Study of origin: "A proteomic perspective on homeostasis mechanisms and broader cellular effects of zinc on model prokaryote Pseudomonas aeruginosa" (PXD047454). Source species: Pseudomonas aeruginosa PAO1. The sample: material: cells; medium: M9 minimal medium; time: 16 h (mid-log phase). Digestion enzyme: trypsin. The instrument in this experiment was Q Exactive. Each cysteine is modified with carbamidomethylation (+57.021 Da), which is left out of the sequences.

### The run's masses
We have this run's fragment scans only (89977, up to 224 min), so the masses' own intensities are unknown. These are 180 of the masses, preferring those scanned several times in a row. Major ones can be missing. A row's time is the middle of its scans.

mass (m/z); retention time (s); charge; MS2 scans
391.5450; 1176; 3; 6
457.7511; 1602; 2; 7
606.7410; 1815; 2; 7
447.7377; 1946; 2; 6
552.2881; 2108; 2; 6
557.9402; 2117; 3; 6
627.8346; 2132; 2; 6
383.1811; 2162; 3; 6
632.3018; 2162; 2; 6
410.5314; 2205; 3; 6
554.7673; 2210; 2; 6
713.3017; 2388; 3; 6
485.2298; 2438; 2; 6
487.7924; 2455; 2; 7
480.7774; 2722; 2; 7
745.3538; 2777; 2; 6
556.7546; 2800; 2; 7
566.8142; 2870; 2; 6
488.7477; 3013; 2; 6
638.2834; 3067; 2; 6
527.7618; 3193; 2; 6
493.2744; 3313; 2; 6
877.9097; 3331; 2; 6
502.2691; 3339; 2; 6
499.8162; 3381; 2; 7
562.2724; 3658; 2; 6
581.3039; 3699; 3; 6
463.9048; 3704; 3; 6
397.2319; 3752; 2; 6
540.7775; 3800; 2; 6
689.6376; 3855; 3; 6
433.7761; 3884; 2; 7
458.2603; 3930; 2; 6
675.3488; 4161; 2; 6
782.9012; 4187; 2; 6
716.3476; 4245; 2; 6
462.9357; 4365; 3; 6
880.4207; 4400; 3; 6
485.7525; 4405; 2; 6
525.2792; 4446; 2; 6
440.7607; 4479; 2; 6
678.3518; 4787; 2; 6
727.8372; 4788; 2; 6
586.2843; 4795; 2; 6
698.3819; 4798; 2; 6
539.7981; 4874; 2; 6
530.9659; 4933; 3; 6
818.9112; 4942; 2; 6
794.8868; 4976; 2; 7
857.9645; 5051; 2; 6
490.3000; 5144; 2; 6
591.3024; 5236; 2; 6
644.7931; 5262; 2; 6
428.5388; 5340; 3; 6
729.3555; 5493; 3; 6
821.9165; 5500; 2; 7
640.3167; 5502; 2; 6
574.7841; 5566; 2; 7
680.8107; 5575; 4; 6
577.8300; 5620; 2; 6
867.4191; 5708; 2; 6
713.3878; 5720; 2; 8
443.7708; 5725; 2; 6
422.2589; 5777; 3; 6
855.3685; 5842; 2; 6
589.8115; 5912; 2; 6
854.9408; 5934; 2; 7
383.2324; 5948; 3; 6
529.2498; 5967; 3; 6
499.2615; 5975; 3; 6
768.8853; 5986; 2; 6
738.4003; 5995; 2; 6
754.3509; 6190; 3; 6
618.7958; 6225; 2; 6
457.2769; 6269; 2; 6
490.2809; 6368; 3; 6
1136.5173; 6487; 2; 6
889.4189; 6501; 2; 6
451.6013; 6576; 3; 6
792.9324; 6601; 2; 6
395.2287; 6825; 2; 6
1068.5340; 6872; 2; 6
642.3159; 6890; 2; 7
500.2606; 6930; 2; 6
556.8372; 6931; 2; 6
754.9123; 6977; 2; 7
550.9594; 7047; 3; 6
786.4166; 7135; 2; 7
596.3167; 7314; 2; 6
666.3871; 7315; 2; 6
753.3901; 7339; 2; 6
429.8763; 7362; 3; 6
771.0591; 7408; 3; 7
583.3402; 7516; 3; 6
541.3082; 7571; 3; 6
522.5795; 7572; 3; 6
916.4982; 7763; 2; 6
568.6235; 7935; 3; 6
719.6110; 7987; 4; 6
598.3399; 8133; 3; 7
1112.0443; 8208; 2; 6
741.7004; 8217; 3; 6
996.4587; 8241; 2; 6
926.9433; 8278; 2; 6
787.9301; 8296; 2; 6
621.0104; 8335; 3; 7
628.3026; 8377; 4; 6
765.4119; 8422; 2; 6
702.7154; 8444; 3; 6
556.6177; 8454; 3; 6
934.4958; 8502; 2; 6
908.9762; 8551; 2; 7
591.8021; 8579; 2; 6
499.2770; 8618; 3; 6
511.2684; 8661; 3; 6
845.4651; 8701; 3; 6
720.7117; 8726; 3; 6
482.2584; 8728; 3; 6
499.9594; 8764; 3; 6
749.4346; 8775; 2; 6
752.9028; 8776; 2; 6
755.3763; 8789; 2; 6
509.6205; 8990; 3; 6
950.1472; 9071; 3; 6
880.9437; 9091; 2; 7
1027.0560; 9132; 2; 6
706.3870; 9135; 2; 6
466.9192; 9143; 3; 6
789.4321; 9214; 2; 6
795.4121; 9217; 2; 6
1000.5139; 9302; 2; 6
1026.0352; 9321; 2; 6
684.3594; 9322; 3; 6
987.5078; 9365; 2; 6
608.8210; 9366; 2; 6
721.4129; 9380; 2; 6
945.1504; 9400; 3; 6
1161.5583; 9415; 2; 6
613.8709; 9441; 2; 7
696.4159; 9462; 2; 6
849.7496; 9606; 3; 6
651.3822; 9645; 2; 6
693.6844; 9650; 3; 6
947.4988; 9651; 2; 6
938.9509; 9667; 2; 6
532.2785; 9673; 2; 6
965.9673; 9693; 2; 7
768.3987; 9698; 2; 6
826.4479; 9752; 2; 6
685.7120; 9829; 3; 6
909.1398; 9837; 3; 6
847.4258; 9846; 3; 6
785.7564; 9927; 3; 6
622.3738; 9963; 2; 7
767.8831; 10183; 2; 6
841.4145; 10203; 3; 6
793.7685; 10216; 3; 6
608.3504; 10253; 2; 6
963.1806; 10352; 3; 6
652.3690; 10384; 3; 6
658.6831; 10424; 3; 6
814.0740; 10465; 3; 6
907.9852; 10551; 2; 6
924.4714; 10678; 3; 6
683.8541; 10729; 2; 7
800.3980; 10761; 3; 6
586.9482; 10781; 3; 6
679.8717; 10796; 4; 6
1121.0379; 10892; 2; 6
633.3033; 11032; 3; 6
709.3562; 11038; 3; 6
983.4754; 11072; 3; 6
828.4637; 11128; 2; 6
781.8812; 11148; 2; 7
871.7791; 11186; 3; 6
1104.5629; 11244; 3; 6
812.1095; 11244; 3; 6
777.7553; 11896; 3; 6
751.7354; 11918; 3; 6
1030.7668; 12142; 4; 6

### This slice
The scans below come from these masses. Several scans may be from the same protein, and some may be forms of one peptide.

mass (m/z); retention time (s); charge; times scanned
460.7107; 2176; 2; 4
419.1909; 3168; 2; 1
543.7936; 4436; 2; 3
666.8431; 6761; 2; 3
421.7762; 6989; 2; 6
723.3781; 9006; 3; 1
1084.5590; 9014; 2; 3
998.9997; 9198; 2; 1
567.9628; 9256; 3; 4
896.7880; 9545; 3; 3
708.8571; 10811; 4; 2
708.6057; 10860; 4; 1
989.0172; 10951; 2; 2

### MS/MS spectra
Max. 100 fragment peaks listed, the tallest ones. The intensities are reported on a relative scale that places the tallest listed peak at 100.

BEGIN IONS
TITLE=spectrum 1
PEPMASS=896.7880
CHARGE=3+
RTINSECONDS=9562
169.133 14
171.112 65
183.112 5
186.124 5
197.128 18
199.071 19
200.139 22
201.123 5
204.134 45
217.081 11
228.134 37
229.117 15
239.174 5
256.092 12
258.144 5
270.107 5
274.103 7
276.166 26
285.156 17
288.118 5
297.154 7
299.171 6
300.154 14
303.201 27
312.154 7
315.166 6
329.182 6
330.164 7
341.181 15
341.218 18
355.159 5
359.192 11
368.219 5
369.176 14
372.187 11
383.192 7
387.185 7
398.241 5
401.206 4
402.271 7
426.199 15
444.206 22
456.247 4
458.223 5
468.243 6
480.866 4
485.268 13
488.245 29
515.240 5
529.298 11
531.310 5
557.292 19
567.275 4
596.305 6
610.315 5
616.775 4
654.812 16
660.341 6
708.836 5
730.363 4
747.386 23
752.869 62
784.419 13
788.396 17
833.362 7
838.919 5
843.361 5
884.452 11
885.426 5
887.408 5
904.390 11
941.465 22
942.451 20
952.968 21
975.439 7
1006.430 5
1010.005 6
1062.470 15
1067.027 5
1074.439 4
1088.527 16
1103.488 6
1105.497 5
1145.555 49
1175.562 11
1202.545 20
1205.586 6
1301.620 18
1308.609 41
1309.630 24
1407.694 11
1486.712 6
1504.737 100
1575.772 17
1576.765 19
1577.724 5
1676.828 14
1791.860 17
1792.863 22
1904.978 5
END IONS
Proposed sequence: AVESGINLIDTAPVYGFGHSEEVVGK
Probability: 0.99
Protein: Probable oxidoreductase (PA1127, Q9I4K8)
What each peak is: 204.13: y2 | 303.20: y3 | 402.27: y4 | 531.31: y5 | 747.39: y7 | 884.45: y8 | 941.47: y9 | 1088.53: y10 | 1145.56: y11 | 1308.61: y12 | 654.81: y12++ | 1407.69: y13 | 1504.74: y14 | 752.87: y14++ | 1575.77: y15 | 788.40: y15++ | 1676.83: y16 | 838.92: y16++ | 1791.86: y17 | 952.97: y18++ | 171.11: b2 | 300.15: b3 | 387.19: b4 | 444.21: b5 | 557.29: b6 | 784.42: b8 | 186.12: y2-H2O | 730.36: y7-NH3 | 1486.71: y14-H2O | 369.18: b4-H2O | 426.20: b5-H2O | 359.19: a4 | 529.30: a6 | 169.13: internal-PV-CO | 197.13: internal-PV | 199.07: internal-ES-H2O | 200.14: internal-IN-CO | 201.12: internal-VE-CO | 217.08: internal-ES | 228.13: internal-IN | 229.12: internal-VE | 256.09: internal-ESG-H2O | 258.14: internal-SGI | 270.11: internal-DTA-H2O | 274.10: internal-ESG | 285.16: internal-GIN | 288.12: internal-DTA | 312.15: internal-IDT-H2O | 330.16: internal-IDT | 341.22: internal-INL | 372.19: internal-SGIN | 398.24: internal-GINL | 456.25: internal-NLID | 1576.77: y15 M+1 | 1792.86: y17 M+1

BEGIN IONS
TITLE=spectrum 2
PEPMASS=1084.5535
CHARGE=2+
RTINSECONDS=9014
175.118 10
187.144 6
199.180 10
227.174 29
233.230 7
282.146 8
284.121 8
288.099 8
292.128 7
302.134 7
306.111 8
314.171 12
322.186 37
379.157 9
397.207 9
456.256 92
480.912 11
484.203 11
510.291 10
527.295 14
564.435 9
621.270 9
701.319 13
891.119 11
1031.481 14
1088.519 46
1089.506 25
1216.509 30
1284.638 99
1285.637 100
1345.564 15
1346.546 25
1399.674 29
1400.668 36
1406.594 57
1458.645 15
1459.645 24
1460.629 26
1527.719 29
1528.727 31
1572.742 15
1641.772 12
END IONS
Proposed sequence: ILAETIQDPVGPEFMAPPSR
Probability: 0.90
Protein: Probable oxidoreductase (PA1127, Q9I4K8)
What each peak is: 175.12: y1 | 456.26: y4 | 527.30: y5 | 1031.48: y9 | 1088.52: y10 | 1284.64: y12 | 1399.67: y13 | 1527.72: y14 | 227.17: b2 | 510.29: b5-H2O | 199.18: a2 | 282.15: internal-PPS | 284.12: internal-GPE | 302.13: internal-AET | 314.17: internal-LAE | 1285.64: y12 M+1 | 1400.67: y13 M+1 | 1528.73: y14 M+1

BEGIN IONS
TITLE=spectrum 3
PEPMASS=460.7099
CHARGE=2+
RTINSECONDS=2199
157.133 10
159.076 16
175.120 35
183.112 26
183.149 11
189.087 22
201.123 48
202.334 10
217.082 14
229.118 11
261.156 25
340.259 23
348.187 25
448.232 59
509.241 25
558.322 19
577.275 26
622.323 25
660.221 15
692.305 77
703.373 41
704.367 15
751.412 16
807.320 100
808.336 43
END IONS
Proposed sequence: LDDEAMAR
Probability: 0.99
Protein: Probable oxidoreductase (PA1127, Q9I4K8)
What each peak is: 175.12: y1 | 448.23: y4 | 577.28: y5 | 692.31: y6 | 807.32: y7 | 229.12: b2 | 201.12: a2

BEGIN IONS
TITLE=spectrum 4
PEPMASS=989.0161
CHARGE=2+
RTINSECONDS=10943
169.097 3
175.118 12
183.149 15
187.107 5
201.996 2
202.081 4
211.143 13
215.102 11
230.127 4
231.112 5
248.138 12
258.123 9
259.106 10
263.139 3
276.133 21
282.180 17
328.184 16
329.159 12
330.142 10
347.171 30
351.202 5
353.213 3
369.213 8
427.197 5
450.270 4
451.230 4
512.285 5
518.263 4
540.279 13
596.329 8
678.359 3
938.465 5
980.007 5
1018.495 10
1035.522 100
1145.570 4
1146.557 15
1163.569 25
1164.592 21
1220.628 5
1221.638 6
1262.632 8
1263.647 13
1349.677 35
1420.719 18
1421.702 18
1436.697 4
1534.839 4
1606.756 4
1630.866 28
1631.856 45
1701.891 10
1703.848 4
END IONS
Proposed sequence: QFAPLASVQPPYNLFER
Probability: 0.99
Protein: Probable oxidoreductase (PA1127, Q9I4K8)
What each peak is: 175.12: y1 | 451.23: y3 | 678.36: y5 | 938.47: y7 | 1035.52: y8 | 518.26: y8++ | 1163.57: y9 | 1262.63: y10 | 1349.68: y11 | 1420.72: y12 | 1630.87: y14 | 1701.89: y15 | 276.13: b2 | 347.17: b3 | 1018.50: y8-NH3 | 1145.57: y9-H2O | 1146.56: y9-NH3 | 258.12: b2-H2O | 259.11: b2-NH3 | 329.16: b3-H2O | 330.14: b3-NH3 | 427.20: b4-NH3 | 540.28: b5-NH3 | 248.14: a2 | 980.01: precursor-H2O++ | 169.10: internal-AP | 183.15: internal-PL-CO | 187.11: internal-SV | 211.14: internal-PL | 282.18: internal-APL | 369.21: internal-PLAS | 1631.86: y14 M+1

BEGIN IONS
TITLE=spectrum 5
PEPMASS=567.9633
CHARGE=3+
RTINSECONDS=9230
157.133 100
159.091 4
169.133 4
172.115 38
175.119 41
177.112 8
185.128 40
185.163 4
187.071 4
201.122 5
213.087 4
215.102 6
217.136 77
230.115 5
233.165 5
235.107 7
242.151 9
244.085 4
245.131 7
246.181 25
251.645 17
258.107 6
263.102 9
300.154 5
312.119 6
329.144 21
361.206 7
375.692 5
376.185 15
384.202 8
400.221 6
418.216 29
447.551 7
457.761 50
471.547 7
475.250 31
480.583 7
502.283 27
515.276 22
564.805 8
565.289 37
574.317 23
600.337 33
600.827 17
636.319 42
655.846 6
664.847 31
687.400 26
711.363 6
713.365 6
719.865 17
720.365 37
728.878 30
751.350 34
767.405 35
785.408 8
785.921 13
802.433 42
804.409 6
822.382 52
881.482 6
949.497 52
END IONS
Proposed sequence: KPEQLNGIADAFGWR
Probability: 0.95
Protein: Probable oxidoreductase (PA1127, Q9I4K8)
What each peak is: 175.12: y1 | 418.22: y3 | 565.29: y4 | 636.32: y5 | 751.35: y6 | 376.19: y6++ | 822.38: y7 | 767.41: b7 | 384.20: b7++ | 375.69: b7-NH3++ | 242.15: internal-GIA | 258.11: internal-ADA | 300.15: internal-IAD | 159.09: imm. W

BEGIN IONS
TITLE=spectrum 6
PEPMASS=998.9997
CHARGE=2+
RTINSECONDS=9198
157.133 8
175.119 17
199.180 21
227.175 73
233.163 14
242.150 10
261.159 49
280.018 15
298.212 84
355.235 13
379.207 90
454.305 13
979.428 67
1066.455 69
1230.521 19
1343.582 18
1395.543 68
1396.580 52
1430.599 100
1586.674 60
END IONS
Proposed sequence: ILAIGVSNYSPEQMDGFR
Probability: 0.90
Protein: Probable oxidoreductase (PA1127, Q9I4K8)
What each peak is: 175.12: y1 | 379.21: y3 | 979.43: y8 | 1066.46: y9 | 1343.58: y11 | 1430.60: y12 | 1586.67: y14 | 227.18: b2 | 298.21: b3 | 199.18: a2 | 242.15: internal-AIG | 355.24: internal-LAIG

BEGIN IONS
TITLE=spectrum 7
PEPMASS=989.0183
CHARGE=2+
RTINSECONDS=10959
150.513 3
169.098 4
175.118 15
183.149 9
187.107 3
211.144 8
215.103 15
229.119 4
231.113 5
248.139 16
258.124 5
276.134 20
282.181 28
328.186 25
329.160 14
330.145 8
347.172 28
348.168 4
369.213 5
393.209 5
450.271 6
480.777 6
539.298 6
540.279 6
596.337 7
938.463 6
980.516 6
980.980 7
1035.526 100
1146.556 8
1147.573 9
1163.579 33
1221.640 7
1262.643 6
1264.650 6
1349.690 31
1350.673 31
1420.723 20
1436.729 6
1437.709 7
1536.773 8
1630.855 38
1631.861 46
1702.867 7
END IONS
The same precursor as scan 4 and at about the same time. The peaks in common include scan 4's y1, y7, y8, y9, y10, y11, y12 and y14.
Proposed sequence: QFAPLASVQPPYNLFER
Probability: 0.99
Protein: Probable oxidoreductase (PA1127, Q9I4K8)
What each peak is: 175.12: y1 | 938.46: y7 | 1035.53: y8 | 1163.58: y9 | 1262.64: y10 | 1349.69: y11 | 1420.72: y12 | 1630.86: y14 | 276.13: b2 | 347.17: b3 | 1146.56: y9-NH3 | 258.12: b2-H2O | 329.16: b3-H2O | 330.15: b3-NH3 | 539.30: b5-H2O | 540.28: b5-NH3 | 248.14: a2 | 980.52: precursor-NH3++ | 169.10: internal-AP | 183.15: internal-PL-CO | 187.11: internal-SV | 211.14: internal-PL | 282.18: internal-APL | 369.21: internal-PLAS | 596.34: internal-PLASVQ | 1631.86: y14 M+1

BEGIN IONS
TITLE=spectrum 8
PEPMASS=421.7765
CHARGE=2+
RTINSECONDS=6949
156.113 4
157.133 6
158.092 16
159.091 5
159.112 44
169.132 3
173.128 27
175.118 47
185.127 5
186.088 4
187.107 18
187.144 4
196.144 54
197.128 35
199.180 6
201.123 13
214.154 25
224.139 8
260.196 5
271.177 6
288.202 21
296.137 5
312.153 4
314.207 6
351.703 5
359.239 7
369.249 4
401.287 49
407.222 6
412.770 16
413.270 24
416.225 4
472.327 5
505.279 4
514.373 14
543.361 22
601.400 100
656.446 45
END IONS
Proposed sequence: SVLALAIR
Probability: 0.98
Protein: Probable oxidoreductase (PA1127, Q9I4K8)
What each peak is: 175.12: y1 | 288.20: y2 | 359.24: y3 | 472.33: y4 | 543.36: y5 | 656.45: y6 | 187.11: b2 | 158.09: y1-NH3 | 271.18: y2-NH3 | 159.11: a2 | 412.77: precursor-H2O++ | 369.25: internal-LALA

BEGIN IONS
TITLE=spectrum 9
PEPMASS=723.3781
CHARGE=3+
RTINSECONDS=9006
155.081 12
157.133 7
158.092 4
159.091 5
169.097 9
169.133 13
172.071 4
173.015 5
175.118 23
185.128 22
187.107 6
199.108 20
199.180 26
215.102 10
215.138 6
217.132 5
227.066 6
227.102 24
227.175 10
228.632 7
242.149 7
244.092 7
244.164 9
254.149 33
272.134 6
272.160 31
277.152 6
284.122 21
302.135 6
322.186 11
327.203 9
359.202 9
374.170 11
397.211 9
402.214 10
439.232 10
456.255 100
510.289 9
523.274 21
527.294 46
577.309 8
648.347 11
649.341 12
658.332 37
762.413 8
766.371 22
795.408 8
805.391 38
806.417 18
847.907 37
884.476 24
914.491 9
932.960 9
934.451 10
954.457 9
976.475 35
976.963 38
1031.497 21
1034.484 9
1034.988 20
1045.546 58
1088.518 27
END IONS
Same neutral mass as scan 2, at another charge and at about the same time. The peaks in common include scan 2's b2, y1, y4, y5, y9 and y10.
Proposed sequence: ILAETIQDPVGPEFMAPPSR
Probability: 0.90
Protein: Probable oxidoreductase (PA1127, Q9I4K8)
What each peak is: 175.12: y1 | 359.20: y3 | 456.26: y4 | 228.63: y4++ | 527.29: y5 | 658.33: y6 | 934.45: y8 | 1031.50: y9 | 1088.52: y10 | 227.18: b2 | 884.48: b8 | 158.09: y1-NH3 | 439.23: y4-NH3 | 510.29: b5-H2O | 199.18: a2 | 254.15: internal-PVG | 284.12: internal-GPE | 374.17: internal-PEF
Apparently also in the isolation window: VDSGLYFDRDTTFAGTPFR/3 at m/z 722.35, with 215.10: b2 | 302.14: b3 | 322.19: y2 | 577.31: y5 | 648.35: y6 | 795.41: y7

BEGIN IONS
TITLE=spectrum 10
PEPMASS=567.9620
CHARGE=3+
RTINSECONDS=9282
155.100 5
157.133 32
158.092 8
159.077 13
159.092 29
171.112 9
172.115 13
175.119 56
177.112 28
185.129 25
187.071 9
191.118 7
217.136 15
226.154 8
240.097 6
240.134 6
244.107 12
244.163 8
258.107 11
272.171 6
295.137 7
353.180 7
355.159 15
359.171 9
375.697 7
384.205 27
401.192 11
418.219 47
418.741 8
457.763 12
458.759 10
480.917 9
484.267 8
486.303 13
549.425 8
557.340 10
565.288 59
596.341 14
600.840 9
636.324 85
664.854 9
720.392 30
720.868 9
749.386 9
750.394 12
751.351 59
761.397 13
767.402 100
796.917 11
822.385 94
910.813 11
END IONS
The same precursor as scan 5. Shared peaks include scan 5's b7, b7++, y1, y3, y4, y5, y6 and y7.
Proposed sequence: KPEQLNGIADAFGWR
Probability: 0.99
Protein: Probable oxidoreductase (PA1127, Q9I4K8)
What each peak is: 175.12: y1 | 418.22: y3 | 565.29: y4 | 636.32: y5 | 751.35: y6 | 822.39: y7 | 226.15: b2 | 596.34: b5 | 767.40: b7 | 384.21: b7++ | 158.09: y1-NH3 | 401.19: y3-NH3 | 749.39: b7-H2O | 157.13: internal-IA-CO | 159.08: internal-AD-CO | 171.11: internal-GI | 185.13: internal-IA | 187.07: internal-AD | 240.10: internal-EQ-H2O | 244.11: internal-GW | 258.11: internal-EQ | 355.16: internal-PEQ | 159.09: imm. W

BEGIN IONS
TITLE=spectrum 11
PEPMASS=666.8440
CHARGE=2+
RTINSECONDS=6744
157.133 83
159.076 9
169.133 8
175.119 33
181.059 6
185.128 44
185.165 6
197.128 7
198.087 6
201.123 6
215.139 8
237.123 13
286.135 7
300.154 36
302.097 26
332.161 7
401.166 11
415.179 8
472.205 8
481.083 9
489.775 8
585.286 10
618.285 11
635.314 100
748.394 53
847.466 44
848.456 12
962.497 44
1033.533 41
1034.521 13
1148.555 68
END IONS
Proposed sequence: AIDADVLPYAER
Probability: 0.99
Protein: Probable oxidoreductase (PA1127, Q9I4K8)
What each peak is: 175.12: y1 | 635.31: y5 | 748.39: y6 | 847.47: y7 | 962.50: y8 | 1033.53: y9 | 1148.56: y10 | 185.13: b2 | 300.15: b3 | 585.29: b6 | 618.29: y5-NH3 | 157.13: a2 | 302.10: internal-DAD | 332.16: internal-PYA | 401.17: internal-DADV | 415.18: internal-IDAD

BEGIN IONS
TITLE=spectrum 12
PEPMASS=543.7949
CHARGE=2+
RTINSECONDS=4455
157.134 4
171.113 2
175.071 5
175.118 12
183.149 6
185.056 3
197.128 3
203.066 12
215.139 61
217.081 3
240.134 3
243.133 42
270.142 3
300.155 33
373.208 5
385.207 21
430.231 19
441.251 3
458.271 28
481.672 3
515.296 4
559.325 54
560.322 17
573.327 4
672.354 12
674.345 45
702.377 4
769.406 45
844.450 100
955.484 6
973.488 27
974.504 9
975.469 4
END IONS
Proposed sequence: IEGIDTPVSR
Probability: 0.99
Protein: Probable oxidoreductase (PA1127, Q9I4K8)
What each peak is: 175.12: y1 | 458.27: y4 | 674.35: y6 | 844.45: y8 | 973.49: y9 | 243.13: b2 | 300.16: b3 | 955.48: y9-H2O | 215.14: a2 | 171.11: internal-GI | 197.13: internal-PV | 217.08: internal-DT | 385.21: internal-TPVS
Apparently also in the isolation window: DSLPLEGPEK/2 at m/z 542.78, with 203.07: b2 | 373.21: y3 | 430.23: y4 | 672.35: y6 | 769.41: y7

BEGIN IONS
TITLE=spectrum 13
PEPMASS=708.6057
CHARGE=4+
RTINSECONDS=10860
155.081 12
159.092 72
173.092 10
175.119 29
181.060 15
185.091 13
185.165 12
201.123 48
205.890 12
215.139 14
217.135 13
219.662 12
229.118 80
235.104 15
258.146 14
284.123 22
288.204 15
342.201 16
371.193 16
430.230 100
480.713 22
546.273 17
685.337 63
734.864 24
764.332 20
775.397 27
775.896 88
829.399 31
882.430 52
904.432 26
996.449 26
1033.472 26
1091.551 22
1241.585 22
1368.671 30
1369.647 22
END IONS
Proposed sequence: IDLYQIHWPDPLVAHEETAGELER
Probability: 0.90
Protein: Probable oxidoreductase (PA1127, Q9I4K8)
What each peak is: 175.12: y1 | 775.40: y7 | 904.43: y8 | 1033.47: y9 | 1241.59: y11 | 775.90: y14++ | 229.12: b2 | 342.20: b3 | 1091.55: y19-NH3++ | 201.12: a2 | 155.08: internal-TA-H2O | 173.09: internal-TA | 371.19: internal-AGEL | 159.09: imm. W

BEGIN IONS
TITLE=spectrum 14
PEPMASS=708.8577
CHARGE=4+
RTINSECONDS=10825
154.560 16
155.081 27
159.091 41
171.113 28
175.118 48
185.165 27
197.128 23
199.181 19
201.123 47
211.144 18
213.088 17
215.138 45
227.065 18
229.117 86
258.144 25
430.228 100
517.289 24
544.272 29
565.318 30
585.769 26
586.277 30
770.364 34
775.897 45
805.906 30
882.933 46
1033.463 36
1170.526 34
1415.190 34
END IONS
Proposed sequence: IDLYQIHWPDPLVAHEETAGELER as its M+1 isotope
Probability: 0.60
Runners-up: something unlisted (0.40)
Protein: Probable oxidoreductase (PA1127, Q9I4K8), if the peptide is right
What each peak is: 175.12: y1 | 1033.46: y9 | 1170.53: y10 | 585.77: y10++ | 775.90: y14++ | 229.12: b2 | 586.28: y5-NH3 | 201.12: a2 | 159.09: imm. W

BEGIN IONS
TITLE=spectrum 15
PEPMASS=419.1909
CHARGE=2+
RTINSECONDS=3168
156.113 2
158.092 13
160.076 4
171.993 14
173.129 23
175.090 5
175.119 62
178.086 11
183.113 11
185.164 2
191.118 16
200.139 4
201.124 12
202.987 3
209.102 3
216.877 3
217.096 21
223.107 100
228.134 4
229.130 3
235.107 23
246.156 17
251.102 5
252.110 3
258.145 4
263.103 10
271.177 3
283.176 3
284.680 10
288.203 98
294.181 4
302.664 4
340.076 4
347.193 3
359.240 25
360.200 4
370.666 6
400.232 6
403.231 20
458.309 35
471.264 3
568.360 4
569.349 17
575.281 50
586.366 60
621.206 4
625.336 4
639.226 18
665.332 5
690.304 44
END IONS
Proposed sequence: FDGDDLR
Probability: 0.99
Protein: Probable oxidoreductase (PA1127, Q9I4K8)
What each peak is: 175.12: y1 | 288.20: y2 | 403.23: y3 | 575.28: y5 | 690.30: y6 | 263.10: b2 | 158.09: y1-NH3 | 271.18: y2-NH3 | 235.11: a2

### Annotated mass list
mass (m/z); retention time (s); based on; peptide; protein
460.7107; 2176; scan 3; LDDEAMAR; Probable oxidoreductase (Q9I4K8)
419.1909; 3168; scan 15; FDGDDLR; Probable oxidoreductase (Q9I4K8)
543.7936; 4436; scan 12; IEGIDTPVSR; Probable oxidoreductase (Q9I4K8)
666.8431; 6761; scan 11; AIDADVLPYAER; Probable oxidoreductase (Q9I4K8)
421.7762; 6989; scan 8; SVLALAIR; Probable oxidoreductase (Q9I4K8)
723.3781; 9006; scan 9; ILAETIQDPVGPEFMAPPSR; Probable oxidoreductase (Q9I4K8)
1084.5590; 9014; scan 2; ILAETIQDPVGPEFMAPPSR; Probable oxidoreductase (Q9I4K8)
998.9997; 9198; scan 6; ILAIGVSNYSPEQMDGFR; Probable oxidoreductase (Q9I4K8)
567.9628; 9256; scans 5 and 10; KPEQLNGIADAFGWR; Probable oxidoreductase (Q9I4K8)
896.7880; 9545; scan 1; AVESGINLIDTAPVYGFGHSEEVVGK; Probable oxidoreductase (Q9I4K8)
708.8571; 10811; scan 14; IDLYQIHWPDPLVAHEETAGELER as its M+1 isotope (uncertain); Probable oxidoreductase (Q9I4K8), if the peptide is right
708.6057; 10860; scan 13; IDLYQIHWPDPLVAHEETAGELER; Probable oxidoreductase (Q9I4K8)
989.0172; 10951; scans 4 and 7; QFAPLASVQPPYNLFER; Probable oxidoreductase (Q9I4K8)

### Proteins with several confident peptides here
- Scans 1, 2, 3, 4, 5, 6, 7, 8, 9, 10, 11, 12, 13 and 15: 11 peptides of Probable oxidoreductase (PA1127, Q9I4K8). These scans cover residues 8-17, 45-70, 119-142, 149-195, 221-227, 259-266, 282-304 and 308-327 of its 329 residues. Scan 14 may belong here too.